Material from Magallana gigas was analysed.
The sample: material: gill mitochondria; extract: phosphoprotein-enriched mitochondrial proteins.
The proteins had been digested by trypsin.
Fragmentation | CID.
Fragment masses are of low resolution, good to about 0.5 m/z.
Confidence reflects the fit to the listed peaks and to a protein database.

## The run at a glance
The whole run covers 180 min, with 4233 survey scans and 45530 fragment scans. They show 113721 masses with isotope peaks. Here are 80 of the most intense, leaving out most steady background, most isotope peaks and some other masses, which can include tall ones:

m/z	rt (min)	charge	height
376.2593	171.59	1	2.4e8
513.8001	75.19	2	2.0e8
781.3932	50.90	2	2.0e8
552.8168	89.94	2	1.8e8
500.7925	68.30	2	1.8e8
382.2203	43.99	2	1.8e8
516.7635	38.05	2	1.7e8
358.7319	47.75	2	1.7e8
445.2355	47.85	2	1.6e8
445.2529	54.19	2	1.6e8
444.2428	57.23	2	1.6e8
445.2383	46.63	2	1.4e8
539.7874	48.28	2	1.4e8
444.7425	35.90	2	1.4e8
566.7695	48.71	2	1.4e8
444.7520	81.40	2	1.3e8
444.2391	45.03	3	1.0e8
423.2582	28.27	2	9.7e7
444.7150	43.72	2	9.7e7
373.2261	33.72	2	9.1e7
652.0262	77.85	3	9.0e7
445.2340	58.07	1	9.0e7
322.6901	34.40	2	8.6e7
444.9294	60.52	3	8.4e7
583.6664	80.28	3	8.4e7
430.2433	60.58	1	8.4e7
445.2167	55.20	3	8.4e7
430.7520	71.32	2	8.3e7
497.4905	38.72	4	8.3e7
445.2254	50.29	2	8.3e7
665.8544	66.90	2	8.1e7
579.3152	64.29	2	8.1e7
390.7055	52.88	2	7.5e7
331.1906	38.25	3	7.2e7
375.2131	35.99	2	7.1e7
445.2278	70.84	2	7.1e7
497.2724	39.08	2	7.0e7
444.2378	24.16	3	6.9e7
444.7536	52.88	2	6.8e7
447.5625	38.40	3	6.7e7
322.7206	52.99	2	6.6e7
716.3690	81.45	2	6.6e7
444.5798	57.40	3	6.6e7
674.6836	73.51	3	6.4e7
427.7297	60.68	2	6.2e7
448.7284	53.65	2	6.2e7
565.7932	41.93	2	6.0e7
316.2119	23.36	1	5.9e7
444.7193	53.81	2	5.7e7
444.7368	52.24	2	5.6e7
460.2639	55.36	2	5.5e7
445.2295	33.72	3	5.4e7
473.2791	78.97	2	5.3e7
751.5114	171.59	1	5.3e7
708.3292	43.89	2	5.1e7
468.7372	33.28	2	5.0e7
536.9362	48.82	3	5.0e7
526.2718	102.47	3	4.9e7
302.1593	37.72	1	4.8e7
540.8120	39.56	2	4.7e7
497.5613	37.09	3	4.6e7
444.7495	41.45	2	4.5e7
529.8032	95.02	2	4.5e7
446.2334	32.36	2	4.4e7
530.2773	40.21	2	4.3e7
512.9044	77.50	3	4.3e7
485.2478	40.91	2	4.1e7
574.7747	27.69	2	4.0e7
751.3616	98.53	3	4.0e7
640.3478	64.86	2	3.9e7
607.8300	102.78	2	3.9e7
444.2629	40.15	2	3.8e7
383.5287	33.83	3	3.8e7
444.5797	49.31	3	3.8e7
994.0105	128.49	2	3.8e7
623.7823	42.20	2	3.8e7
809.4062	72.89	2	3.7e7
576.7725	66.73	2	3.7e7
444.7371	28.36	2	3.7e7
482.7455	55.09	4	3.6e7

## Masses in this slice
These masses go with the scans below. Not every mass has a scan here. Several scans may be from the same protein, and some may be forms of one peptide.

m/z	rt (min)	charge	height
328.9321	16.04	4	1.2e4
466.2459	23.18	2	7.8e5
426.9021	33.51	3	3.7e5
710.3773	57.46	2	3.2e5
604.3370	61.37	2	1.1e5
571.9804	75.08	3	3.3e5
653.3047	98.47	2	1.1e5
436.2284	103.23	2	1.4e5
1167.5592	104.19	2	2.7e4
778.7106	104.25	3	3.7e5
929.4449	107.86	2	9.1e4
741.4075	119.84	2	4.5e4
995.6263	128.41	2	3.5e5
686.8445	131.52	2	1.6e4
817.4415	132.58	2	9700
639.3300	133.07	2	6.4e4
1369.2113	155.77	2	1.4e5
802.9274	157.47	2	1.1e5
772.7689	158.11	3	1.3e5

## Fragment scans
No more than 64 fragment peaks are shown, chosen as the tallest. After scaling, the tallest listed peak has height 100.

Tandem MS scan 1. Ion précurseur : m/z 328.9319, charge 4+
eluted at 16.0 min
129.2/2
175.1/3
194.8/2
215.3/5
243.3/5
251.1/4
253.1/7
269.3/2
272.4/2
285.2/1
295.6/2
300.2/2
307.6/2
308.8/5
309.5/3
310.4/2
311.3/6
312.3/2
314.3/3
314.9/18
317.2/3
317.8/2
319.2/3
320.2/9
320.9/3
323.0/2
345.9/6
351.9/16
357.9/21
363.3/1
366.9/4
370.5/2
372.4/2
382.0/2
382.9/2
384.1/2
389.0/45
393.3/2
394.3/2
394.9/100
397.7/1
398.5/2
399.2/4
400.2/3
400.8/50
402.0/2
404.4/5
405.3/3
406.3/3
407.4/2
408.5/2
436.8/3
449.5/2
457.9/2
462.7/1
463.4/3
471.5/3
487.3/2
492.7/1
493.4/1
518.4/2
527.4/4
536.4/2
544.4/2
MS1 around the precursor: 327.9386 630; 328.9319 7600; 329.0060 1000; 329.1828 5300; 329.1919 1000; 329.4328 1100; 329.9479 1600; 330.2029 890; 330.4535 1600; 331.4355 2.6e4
Matches: no reliable match

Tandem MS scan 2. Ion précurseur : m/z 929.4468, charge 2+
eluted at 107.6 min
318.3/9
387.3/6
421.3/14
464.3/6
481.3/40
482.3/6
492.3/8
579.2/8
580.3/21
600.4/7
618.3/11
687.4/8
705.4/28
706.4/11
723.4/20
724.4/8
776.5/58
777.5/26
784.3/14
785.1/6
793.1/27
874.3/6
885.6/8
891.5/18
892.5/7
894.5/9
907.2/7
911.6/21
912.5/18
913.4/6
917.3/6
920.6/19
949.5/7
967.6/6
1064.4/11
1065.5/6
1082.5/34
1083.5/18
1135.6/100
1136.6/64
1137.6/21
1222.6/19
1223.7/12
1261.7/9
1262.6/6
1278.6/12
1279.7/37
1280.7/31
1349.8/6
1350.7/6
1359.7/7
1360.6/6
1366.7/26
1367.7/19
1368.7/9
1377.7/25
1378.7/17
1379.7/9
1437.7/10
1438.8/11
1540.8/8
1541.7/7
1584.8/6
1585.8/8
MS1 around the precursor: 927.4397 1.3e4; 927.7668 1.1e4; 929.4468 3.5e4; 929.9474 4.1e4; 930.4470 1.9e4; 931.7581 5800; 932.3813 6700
Matches: {"C[+71.0371]VFASGSPFDPVVYNGK": "75%"}
Fragment matches: [(1135.6, "y10"), (1136.6, "y10 iso1"), (776.5, "y7"), (481.3, "y4"), (1279.7, "y12"), (1082.5, "b10"), (1280.7, "y12 iso1"), (705.4, "b7-H2O"), (793.1, "y15++"), (777.5, "y7 iso1"), (1366.7, "y13"), (1377.7, "b13"), (580.3, "y5"), (723.4, "b7"), (1222.6, "y11"), (1367.7, "y13 iso1"), (920.6, "prec-H2O++"), (891.5, "y8"), (1083.5, "b10 iso1"), (1378.7, "b13 iso1"), (421.3, "b3"), (1223.7, "y11 iso1"), (1278.6, "b12"), (618.3, "b6-H2O"), (1438.8, "y14 iso1"), (706.4, "b7-H2O iso1"), (1437.7, "y14"), (1261.7, "y12-H2O"), (318.3, "y3"), (492.3, "b4"), (579.2, "b5"), (1540.8, "b14"), (724.4, "b7 iso1"), (1359.7, "b13-H2O"), (1541.7, "b14 iso1"), (892.5, "y8 iso1"), (949.5, "b9-H2O"), (482.3, "y4 iso1"), (1584.8, "y15"), (1360.6, "b13-H2O iso1"), (967.6, "b9")]

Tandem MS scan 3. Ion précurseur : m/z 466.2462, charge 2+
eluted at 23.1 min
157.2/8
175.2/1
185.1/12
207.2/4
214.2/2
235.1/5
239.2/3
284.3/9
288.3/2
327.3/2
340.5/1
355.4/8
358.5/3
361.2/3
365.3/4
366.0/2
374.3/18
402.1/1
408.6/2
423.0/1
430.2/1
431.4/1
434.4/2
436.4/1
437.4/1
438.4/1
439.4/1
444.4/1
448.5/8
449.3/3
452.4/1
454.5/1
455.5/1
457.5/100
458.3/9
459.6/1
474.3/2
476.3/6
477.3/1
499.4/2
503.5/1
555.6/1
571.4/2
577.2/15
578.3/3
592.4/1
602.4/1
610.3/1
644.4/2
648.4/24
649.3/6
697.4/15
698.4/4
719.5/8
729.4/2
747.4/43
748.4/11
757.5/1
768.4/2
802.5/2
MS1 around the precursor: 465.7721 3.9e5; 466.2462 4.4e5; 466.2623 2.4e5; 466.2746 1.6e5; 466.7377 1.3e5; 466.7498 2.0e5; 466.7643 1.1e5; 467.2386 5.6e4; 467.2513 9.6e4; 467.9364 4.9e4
Matches: {"AIVATDGER": "99%"}
Fragment matches: [(457.5, "prec-H2O++"), (747.4, "y7"), (648.4, "y6"), (374.3, "y7++"), (577.2, "y5"), (185.1, "b2"), (748.4, "y7 iso1"), (284.3, "b3"), (157.2, "a2 or y1-H2O"), (355.4, "b4"), (476.3, "y4"), (649.3, "y6 iso1"), (361.2, "y3"), (578.3, "y5 iso1"), (477.3, "y4 iso1")]

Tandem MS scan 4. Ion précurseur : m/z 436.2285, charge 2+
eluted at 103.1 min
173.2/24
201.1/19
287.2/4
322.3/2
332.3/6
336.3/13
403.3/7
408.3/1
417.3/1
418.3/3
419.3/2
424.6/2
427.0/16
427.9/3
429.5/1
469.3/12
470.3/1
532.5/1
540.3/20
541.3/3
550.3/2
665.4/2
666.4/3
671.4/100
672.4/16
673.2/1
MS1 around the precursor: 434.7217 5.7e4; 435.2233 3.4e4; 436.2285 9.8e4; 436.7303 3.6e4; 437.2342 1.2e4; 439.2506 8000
Matches: {"SIMAFFR": "98%"}
Fragment matches: [(671.4, "y5"), (173.2, "a2"), (540.3, "y4"), (201.1, "b2"), (427.0, "prec-H2O++"), (672.4, "y5 iso1"), (336.3, "y5++"), (469.3, "y3"), (403.3, "b4"), (332.3, "b3"), (541.3, "y4 iso1"), (322.3, "y2"), (550.3, "b5"), (470.3, "y3 iso1")]

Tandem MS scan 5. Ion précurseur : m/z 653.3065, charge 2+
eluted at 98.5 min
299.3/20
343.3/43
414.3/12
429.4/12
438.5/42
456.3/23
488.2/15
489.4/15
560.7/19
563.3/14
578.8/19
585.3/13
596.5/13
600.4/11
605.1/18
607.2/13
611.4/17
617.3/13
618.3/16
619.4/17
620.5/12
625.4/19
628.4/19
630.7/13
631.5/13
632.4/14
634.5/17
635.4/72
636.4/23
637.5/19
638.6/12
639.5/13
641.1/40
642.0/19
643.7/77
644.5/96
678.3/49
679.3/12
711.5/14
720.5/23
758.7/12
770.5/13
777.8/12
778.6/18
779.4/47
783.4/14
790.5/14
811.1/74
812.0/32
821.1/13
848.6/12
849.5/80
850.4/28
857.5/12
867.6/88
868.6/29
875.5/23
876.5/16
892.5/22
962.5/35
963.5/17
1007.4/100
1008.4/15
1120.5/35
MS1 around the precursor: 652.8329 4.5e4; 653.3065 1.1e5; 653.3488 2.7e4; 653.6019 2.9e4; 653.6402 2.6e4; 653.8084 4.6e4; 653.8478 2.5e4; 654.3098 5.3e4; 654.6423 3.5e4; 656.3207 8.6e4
Matches: {"NAIDLTDSWDR": "99%"}
Fragment matches: [(1007.4, "y8"), (644.5, "prec-H2O++"), (678.3, "y5"), (779.4, "y6"), (1120.5, "y9"), (892.5, "y7"), (299.3, "b3"), (628.4, "b6"), (611.4, "b6-NH3"), (1008.4, "y8 iso1"), (563.3, "y4"), (596.5, "y10++"), (679.3, "y5 iso1"), (414.3, "b4"), (600.4, "a6")]

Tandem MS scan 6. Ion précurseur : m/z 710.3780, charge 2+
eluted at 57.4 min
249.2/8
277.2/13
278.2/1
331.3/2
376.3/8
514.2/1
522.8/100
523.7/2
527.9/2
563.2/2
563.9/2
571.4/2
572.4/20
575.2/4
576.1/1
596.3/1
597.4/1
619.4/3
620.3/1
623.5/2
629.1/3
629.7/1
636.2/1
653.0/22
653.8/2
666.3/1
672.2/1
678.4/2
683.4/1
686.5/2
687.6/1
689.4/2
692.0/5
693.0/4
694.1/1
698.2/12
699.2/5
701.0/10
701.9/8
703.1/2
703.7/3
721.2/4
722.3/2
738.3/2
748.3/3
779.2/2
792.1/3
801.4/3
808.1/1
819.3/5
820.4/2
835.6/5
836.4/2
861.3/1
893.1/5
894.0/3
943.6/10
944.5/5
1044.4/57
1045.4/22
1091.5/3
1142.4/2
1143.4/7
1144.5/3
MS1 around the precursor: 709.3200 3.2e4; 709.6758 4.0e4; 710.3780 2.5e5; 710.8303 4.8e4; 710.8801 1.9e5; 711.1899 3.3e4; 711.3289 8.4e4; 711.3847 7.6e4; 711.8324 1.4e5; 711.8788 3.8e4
Matches: {"YLVPQAETNSGIK": "99%"}
Fragment matches: [(522.8, "y10++"), (1044.4, "y10"), (1045.4, "y10 iso1"), (572.4, "y11++"), (277.2, "b2"), (701.0, "prec-H2O++"), (376.3, "b3"), (249.2, "a2"), (819.3, "y8"), (748.3, "y7"), (619.4, "y6"), (820.4, "y8 iso1"), (1142.4, "b11-H2O")]

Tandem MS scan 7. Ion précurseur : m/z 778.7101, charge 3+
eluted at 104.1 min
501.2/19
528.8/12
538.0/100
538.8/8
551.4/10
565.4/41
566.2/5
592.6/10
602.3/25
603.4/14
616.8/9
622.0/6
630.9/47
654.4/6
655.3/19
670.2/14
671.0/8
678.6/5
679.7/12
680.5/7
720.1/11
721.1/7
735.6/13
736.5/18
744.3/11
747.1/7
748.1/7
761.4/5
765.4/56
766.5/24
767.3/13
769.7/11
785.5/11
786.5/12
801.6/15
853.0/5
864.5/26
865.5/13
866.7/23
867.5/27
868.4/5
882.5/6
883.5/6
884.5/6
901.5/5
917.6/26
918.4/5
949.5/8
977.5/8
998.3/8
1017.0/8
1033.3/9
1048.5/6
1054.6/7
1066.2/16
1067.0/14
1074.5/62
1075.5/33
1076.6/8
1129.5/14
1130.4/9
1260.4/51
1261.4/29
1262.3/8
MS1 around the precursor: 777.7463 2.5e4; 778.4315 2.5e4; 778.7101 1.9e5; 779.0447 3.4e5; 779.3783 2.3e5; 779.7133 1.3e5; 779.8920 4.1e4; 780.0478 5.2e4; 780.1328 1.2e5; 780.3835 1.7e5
Matches: {"C[+57.0215]LVEHTEEMMPIVYTPTVGK": "90%"}
Fragment matches: [(538.0, "y10++"), (1074.5, "y10"), (765.4, "y7"), (1260.4, "b10"), (630.9, "b10++"), (565.4, "b9++"), (1075.5, "y10 iso1"), (1261.4, "b10 iso1"), (864.5, "y8"), (917.6, "b15++"), (602.3, "y6"), (766.5, "y7 iso1"), (866.7, "b14++"), (501.2, "y5"), (1066.2, "b18++"), (1129.5, "b9"), (670.2, "b11-H2O++"), (865.5, "y8 iso1"), (528.8, "y10-H2O++"), (785.5, "b13++"), (1130.4, "b9 iso1"), (998.3, "b8"), (977.5, "y9")]

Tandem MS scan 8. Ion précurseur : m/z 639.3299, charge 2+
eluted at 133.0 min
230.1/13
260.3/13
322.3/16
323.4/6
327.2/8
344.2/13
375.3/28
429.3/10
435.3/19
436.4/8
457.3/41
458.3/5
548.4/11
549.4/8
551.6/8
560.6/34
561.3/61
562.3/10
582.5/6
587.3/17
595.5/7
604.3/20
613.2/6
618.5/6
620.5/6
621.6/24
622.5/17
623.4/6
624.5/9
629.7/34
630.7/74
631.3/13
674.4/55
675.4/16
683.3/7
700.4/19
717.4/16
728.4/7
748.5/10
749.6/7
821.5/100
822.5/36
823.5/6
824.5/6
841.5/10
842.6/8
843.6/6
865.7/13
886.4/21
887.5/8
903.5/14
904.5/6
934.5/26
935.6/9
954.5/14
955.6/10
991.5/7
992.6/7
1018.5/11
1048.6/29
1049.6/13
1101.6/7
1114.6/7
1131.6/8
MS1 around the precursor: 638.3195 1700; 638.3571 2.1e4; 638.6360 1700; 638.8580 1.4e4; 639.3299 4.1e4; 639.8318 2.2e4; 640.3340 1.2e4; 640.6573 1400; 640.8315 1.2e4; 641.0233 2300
Matches: {"NDNLFLWDIK": "99%"}
Fragment matches: [(821.5, "y6"), (630.7, "prec-H2O++"), (561.3, "y4"), (674.4, "y5"), (457.3, "b4"), (822.5, "y6 iso1"), (1048.6, "y8"), (375.3, "y3"), (934.5, "y7"), (886.4, "b7-NH3"), (604.3, "b5"), (700.4, "b6-NH3"), (587.3, "b5-NH3"), (717.4, "b6"), (675.4, "y5 iso1"), (903.5, "b7"), (344.2, "b3"), (230.1, "b2"), (260.3, "y2"), (1049.6, "y8 iso1"), (1018.5, "b8"), (562.3, "y4 iso1"), (429.3, "a4"), (935.6, "y7 iso1"), (887.5, "b7-NH3 iso1"), (1131.6, "b9"), (327.2, "b3-NH3"), (1114.6, "b9-NH3"), (904.5, "b7 iso1"), (582.5, "y9++"), (458.3, "b4 iso1")]

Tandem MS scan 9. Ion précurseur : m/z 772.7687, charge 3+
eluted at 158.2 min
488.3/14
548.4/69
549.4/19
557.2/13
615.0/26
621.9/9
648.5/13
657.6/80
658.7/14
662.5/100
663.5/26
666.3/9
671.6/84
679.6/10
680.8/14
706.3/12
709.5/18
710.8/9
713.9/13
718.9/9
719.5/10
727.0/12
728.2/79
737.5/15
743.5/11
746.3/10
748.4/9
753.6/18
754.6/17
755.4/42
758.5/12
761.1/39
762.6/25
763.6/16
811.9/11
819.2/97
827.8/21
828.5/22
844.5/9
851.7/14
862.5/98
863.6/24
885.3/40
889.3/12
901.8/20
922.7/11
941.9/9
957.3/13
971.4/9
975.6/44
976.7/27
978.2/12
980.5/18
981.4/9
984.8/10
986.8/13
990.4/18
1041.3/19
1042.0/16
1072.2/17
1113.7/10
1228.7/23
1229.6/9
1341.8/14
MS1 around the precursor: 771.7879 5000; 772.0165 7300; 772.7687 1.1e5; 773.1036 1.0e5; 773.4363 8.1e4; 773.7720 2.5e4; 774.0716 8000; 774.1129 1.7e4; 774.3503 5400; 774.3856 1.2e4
Matches: {"ATTAAVVETIRDIISLNPIYR": "99%"}
Fragment matches: [(662.5, "y5"), (862.5, "y7"), (819.2, "b16-H2O++"), (671.6, "b13++"), (728.2, "b14++"), (548.4, "y4"), (975.6, "y8"), (885.3, "b17++"), (976.7, "y8 iso1"), (615.0, "b12++"), (663.5, "y5 iso1"), (863.6, "y7 iso1"), (1228.7, "b12"), (901.8, "y15++"), (549.4, "y4 iso1"), (990.4, "b19++"), (488.3, "y8++"), (680.8, "y11++"), (1341.8, "b13"), (986.8, "y17++"), (743.5, "b8"), (1113.7, "b11"), (1229.6, "b12 iso1"), (844.5, "b9")]

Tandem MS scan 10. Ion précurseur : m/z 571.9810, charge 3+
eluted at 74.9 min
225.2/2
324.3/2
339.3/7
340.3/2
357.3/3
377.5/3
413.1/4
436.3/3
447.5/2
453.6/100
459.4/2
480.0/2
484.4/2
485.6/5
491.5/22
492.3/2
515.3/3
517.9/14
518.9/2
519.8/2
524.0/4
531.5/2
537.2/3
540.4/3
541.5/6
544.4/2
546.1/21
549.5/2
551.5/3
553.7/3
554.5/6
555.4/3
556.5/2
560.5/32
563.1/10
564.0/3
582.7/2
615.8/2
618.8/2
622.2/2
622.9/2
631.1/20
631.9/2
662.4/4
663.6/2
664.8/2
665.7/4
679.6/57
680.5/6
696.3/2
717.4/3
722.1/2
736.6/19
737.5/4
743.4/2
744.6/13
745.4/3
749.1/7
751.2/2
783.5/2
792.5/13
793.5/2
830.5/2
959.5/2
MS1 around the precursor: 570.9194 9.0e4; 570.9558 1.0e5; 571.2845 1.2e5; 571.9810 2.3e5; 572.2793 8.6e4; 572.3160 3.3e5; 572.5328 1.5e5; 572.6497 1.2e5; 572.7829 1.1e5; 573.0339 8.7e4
Matches: none found

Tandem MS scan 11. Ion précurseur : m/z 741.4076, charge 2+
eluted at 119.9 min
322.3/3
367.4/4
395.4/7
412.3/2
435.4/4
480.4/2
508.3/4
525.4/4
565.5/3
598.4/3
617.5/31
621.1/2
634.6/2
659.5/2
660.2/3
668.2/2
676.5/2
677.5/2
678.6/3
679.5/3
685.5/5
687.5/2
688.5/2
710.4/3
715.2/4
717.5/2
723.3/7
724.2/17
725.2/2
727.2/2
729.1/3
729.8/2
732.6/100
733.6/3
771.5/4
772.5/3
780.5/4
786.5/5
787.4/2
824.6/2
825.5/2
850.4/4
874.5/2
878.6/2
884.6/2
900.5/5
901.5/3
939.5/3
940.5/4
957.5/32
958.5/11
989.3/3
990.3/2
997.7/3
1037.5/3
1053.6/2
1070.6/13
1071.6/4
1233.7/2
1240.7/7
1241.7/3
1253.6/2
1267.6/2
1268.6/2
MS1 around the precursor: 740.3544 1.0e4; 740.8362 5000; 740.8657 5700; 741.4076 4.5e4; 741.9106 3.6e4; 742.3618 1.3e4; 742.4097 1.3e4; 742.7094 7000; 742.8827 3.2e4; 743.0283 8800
Matches: {"QLGLLGNTSYIFR": "99%"}
Fragment matches: [(732.6, "prec-H2O++"), (957.5, "y8"), (1070.6, "y9"), (958.5, "y8 iso1"), (1240.7, "y11"), (395.4, "b4-NH3"), (786.5, "y6"), (900.5, "y7"), (685.5, "y5"), (508.3, "b5-NH3"), (435.4, "y3"), (1071.6, "y9 iso1"), (940.5, "y8-NH3"), (525.4, "b5"), (780.5, "b8-NH3"), (679.5, "b7-NH3"), (322.3, "y2"), (598.4, "y4"), (939.5, "y8-H2O"), (901.5, "y7 iso1"), (565.5, "b6-NH3"), (1241.7, "y11 iso1"), (412.3, "b4"), (884.6, "b9"), (787.4, "y6 iso1")]

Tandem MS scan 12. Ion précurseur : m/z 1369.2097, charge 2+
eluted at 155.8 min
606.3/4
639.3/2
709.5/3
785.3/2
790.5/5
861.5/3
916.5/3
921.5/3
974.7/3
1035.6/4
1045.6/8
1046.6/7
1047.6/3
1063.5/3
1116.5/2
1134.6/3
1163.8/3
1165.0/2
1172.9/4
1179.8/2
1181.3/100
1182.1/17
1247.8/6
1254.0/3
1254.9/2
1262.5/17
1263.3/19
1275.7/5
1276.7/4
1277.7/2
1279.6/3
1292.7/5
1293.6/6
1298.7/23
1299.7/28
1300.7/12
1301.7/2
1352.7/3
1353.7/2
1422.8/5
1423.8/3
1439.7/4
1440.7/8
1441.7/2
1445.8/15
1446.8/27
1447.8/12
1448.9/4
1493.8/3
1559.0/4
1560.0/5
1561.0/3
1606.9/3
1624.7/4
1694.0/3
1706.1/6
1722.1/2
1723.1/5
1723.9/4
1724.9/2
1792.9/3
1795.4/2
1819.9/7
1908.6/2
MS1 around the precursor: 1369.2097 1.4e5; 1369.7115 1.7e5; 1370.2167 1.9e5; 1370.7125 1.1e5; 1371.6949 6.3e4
Matches: {"TLYPGQGNNAYIFPGVALAAITC[+57.0215]GIR": "90%"}
Fragment matches: [(1298.7, "y13"), (1262.5, "y24++"), (1445.8, "y14"), (1045.6, "y10"), (1422.8, "b13-NH3"), (790.5, "y7"), (1292.7, "b12"), (1275.7, "b12-NH3"), (1439.7, "b13"), (1559.0, "y15"), (1276.7, "b12-NH3 iso1"), (606.3, "y5"), (974.7, "y9"), (861.5, "y8"), (1423.8, "b13-NH3 iso1")]

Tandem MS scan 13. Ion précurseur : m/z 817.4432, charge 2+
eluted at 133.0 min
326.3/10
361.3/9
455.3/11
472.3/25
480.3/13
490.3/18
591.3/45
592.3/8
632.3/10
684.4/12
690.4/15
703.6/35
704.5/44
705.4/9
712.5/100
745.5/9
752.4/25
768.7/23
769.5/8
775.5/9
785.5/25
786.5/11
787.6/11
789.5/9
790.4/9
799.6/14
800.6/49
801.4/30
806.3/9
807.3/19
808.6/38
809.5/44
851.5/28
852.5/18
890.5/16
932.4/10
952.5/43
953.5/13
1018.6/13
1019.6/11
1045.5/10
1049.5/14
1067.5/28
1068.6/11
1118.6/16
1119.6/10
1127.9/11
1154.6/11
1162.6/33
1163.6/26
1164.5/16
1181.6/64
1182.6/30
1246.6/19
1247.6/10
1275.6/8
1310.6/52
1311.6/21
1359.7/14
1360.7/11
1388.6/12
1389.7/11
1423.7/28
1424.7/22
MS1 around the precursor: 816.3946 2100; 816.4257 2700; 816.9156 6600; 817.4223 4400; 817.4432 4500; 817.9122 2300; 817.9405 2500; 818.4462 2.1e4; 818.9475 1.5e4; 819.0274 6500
Matches: {"KDDIITFIDTPSLR": "50%"}
Fragment matches: [(808.6, "prec-H2O++"), (1162.6, "y10 or b10"), (801.4, "y7"), (472.3, "y4 or b4"), (1049.5, "y9"), (455.3, "y4-NH3 or b4-NH3"), (1275.6, "y11")]

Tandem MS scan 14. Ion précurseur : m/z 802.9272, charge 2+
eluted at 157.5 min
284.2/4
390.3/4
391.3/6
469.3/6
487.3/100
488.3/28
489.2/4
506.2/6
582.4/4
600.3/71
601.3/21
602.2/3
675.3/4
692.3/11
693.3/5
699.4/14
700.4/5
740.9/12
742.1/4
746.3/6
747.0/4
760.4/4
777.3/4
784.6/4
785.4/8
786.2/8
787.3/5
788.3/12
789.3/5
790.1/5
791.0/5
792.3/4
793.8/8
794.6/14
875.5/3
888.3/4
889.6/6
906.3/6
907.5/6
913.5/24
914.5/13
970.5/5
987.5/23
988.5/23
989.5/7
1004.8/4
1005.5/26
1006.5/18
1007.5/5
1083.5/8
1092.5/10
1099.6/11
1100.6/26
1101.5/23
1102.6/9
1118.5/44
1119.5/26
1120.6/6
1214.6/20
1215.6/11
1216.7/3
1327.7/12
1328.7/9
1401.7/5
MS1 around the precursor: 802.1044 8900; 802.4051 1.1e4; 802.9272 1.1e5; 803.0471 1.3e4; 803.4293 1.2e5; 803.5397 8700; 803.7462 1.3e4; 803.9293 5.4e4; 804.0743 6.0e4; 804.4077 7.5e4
Matches: {"NYLDWLTVLPWGK": "99%"}
Fragment matches: [(487.3, "y4"), (600.3, "y5"), (1118.5, "b9"), (1119.5, "b9 iso1"), (1100.6, "b9-H2O"), (1005.5, "b8"), (913.5, "y8"), (987.5, "b8-H2O"), (601.3, "y5 iso1"), (1214.6, "y10"), (1006.5, "b8 iso1"), (699.4, "y6"), (914.5, "y8 iso1"), (788.3, "b6-NH3"), (1327.7, "y11"), (1099.6, "y9"), (692.3, "b5"), (1328.7, "y11 iso1"), (793.8, "prec-H2O++"), (906.3, "b7"), (469.3, "y4-H2O"), (506.2, "b4"), (391.3, "b3"), (789.3, "b6-NH3 iso1"), (1401.7, "b11"), (700.4, "y6 iso1"), (693.3, "b5 iso1"), (390.3, "y3"), (888.3, "b7-H2O"), (582.4, "y5-H2O"), (777.3, "a6"), (675.3, "b5-NH3")]

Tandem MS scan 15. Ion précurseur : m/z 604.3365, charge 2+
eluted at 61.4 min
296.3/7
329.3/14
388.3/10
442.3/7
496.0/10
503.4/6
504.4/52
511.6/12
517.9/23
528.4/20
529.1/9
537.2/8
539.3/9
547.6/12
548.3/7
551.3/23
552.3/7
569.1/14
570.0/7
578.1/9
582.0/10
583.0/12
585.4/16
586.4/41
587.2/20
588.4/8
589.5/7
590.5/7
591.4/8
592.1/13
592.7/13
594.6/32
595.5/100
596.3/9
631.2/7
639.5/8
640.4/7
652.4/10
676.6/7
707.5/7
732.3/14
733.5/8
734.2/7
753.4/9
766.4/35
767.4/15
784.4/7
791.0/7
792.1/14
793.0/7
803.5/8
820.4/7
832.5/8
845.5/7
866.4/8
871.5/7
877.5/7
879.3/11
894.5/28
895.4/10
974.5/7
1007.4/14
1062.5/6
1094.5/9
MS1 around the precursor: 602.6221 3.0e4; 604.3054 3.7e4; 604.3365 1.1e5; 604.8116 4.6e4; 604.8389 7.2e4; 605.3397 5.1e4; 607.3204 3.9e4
Matches: {"ISLQNTYIQK": "99%"}
Fragment matches: [(595.5, "prec-H2O++"), (504.4, "y8++"), (766.4, "y6"), (894.5, "y7"), (551.3, "y4"), (767.4, "y6 iso1"), (1007.4, "y8"), (895.4, "y7 iso1"), (388.3, "y3"), (652.4, "y5"), (1094.5, "y9"), (539.3, "b5-NH3"), (803.5, "b7-NH3"), (877.5, "y7-NH3"), (296.3, "b3-H2O"), (552.3, "y4 iso1"), (442.3, "b4"), (820.4, "b7")]

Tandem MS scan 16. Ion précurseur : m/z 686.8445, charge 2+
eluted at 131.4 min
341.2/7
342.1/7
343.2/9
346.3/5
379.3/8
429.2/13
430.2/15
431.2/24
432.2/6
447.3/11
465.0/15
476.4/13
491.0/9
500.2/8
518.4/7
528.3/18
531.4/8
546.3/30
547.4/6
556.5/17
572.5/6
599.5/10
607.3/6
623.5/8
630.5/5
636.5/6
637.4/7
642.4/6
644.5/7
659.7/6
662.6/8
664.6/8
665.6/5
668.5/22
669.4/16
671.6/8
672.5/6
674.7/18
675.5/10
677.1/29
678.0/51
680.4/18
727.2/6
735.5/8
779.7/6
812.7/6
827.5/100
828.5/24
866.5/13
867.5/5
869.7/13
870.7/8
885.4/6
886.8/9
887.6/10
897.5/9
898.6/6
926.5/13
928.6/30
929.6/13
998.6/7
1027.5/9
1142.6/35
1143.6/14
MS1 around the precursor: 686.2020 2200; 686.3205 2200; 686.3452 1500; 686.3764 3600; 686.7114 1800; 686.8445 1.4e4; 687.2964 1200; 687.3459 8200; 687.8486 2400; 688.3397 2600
Matches: {"VMDTVFGFTLDK": "99%"}
Fragment matches: [(827.5, "y7"), (678.0, "prec-H2O++"), (1142.6, "y10"), (546.3, "b5"), (828.5, "y7 iso1"), (528.3, "b5-H2O"), (680.4, "y6"), (1143.6, "y10 iso1"), (476.4, "y4"), (926.5, "y8"), (429.2, "b4-H2O"), (447.3, "b4"), (1027.5, "y9"), (897.5, "b8"), (623.5, "y5"), (998.6, "b9"), (637.4, "y11++"), (518.4, "a5"), (898.6, "b8 iso1"), (547.4, "b5 iso1"), (346.3, "b3")]

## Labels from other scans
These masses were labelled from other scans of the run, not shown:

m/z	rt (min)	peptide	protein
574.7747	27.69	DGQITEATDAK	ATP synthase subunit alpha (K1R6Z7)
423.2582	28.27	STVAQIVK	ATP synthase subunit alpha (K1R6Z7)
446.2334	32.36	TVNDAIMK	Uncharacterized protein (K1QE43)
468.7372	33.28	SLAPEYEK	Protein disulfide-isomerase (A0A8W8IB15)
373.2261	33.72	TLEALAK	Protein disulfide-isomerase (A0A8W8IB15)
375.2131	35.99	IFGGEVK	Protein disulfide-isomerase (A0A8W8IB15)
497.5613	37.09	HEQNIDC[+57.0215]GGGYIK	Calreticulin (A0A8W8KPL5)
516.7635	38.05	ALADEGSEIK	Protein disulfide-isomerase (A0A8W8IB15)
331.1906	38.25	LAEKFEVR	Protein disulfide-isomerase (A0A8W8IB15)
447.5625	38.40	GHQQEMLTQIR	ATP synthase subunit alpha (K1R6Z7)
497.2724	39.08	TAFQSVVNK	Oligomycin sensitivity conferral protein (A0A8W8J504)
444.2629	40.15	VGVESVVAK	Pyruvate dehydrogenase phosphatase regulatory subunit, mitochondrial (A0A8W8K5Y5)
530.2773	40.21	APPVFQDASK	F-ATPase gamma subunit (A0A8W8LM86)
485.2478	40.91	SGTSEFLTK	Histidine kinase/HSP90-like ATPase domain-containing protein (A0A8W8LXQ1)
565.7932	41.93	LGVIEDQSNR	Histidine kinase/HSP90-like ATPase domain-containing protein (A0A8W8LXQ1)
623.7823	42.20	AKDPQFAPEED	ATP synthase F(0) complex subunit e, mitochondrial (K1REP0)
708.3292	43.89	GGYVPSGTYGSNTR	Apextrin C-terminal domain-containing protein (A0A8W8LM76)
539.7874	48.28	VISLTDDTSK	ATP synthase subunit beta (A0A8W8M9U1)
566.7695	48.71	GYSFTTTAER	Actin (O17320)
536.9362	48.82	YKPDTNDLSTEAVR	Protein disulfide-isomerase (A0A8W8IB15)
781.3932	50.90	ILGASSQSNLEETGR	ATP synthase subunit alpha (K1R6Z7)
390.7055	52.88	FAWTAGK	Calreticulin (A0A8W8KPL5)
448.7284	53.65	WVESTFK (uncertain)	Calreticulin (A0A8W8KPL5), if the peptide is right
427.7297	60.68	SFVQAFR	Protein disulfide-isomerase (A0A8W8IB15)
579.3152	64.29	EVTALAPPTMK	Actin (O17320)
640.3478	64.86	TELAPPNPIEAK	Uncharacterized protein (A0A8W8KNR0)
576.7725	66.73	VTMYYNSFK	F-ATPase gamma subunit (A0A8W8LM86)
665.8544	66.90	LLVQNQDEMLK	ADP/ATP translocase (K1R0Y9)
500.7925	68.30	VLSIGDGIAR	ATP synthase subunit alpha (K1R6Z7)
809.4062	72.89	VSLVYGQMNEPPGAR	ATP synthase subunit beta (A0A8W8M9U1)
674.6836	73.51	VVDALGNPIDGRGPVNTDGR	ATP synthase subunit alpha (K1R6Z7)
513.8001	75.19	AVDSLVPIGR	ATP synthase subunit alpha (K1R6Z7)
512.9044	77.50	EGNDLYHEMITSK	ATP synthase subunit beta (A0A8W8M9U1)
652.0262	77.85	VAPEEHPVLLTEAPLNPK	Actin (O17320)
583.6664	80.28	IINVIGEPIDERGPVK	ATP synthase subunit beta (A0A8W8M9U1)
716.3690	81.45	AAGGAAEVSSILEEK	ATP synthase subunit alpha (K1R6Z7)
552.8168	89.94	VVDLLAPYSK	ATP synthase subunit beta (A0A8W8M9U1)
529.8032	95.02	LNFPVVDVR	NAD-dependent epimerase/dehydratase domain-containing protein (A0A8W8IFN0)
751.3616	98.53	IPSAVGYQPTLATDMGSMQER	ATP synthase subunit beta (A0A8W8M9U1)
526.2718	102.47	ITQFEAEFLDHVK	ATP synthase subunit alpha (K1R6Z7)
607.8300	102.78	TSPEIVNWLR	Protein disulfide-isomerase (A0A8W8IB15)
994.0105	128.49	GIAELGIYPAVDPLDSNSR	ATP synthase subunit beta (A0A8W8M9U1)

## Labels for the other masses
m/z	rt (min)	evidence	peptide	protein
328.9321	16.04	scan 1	unassigned	-
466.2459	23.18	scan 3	AIVATDGER	Malic enzyme (A0A8W8JA78)
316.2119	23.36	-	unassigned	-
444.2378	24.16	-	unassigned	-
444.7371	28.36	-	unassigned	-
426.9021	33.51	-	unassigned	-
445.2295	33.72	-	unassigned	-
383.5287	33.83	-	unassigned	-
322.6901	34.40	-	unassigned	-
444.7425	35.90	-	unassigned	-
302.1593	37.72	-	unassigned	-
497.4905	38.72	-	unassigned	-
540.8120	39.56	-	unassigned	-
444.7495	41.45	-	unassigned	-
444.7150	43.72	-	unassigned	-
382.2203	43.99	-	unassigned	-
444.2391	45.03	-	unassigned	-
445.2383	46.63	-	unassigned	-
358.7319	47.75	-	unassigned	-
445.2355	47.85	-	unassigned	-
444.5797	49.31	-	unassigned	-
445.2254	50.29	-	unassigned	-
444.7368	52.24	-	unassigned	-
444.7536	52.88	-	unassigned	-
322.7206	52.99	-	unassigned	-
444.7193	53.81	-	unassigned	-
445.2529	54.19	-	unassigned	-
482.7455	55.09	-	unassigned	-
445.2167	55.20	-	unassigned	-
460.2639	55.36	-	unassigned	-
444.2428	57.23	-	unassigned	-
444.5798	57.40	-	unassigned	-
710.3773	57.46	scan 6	YLVPQAETNSGIK	Lon protease homolog, mitochondrial (K1REJ2)
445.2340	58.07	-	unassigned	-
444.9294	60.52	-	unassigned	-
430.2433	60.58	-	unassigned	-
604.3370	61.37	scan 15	ISLQNTYIQK	Toll-like receptor 4 (K1PX11)
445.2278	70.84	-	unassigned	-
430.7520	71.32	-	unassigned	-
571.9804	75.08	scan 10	unassigned	-
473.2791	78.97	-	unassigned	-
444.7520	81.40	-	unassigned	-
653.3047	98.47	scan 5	NAIDLTDSWDR	Alpha-galactosidase (A0A8W8LED3)
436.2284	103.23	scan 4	SIMAFFR	Cytochrome P450 3A24 (A0A8W8MXI5)
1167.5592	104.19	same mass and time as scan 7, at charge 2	C[+57.0215]LVEHTEEMMPIVYTPTVGK	Malic enzyme (A0A8W8JA78)
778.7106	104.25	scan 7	C[+57.0215]LVEHTEEMMPIVYTPTVGK	Malic enzyme (A0A8W8JA78)
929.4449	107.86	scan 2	C[+71.0371]VFASGSPFDPVVYNGK (uncertain)	Malic enzyme (A0A8W8JA78), if the peptide is right
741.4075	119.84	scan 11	QLGLLGNTSYIFR	Alpha-galactosidase (A0A8W8LED3)
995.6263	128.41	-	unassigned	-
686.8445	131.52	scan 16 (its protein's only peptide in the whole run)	VMDTVFGFTLDK	GOST seven transmembrane domain-containing protein (A0A8W8KZH5) (rests on one peptide)
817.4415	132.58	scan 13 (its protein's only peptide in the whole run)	KDDIITFIDTPSLR (uncertain)	AIG1-type G domain-containing protein (A0A8W8I560), if the peptide is right (rests on one peptide)
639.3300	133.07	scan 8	NDNLFLWDIK	UBC core domain-containing protein (A0A8W8KCF0)
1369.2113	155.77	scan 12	TLYPGQGNNAYIFPGVALAAITC[+57.0215]GIR	Malic enzyme (A0A8W8JA78)
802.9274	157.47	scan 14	NYLDWLTVLPWGK	Lon protease homolog, mitochondrial (K1REJ2)
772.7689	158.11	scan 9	ATTAAVVETIRDIISLNPIYR	Lon protease homolog, mitochondrial (K1REJ2)
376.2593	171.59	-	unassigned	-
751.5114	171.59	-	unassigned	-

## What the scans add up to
- Scans 3, 7 and 12: 3 peptides of Malic enzyme (A0A8W8JA78, Magallana gigas). These scans cover residues 131-150, 189-197 and 489-514 of its 608 residues. Scan 2 may belong here too.
- Scans 5 and 11: 2 peptides of Alpha-galactosidase (A0A8W8LED3, Magallana gigas). These scans cover residues 225-235 and 375-387 of its 422 residues.
- Scans 6, 9 and 14: 3 peptides of Lon protease homolog, mitochondrial (CGI_10025364, K1REJ2, Magallana gigas). These scans cover residues 414-434, 582-594 and 796-808 of its 1076 residues.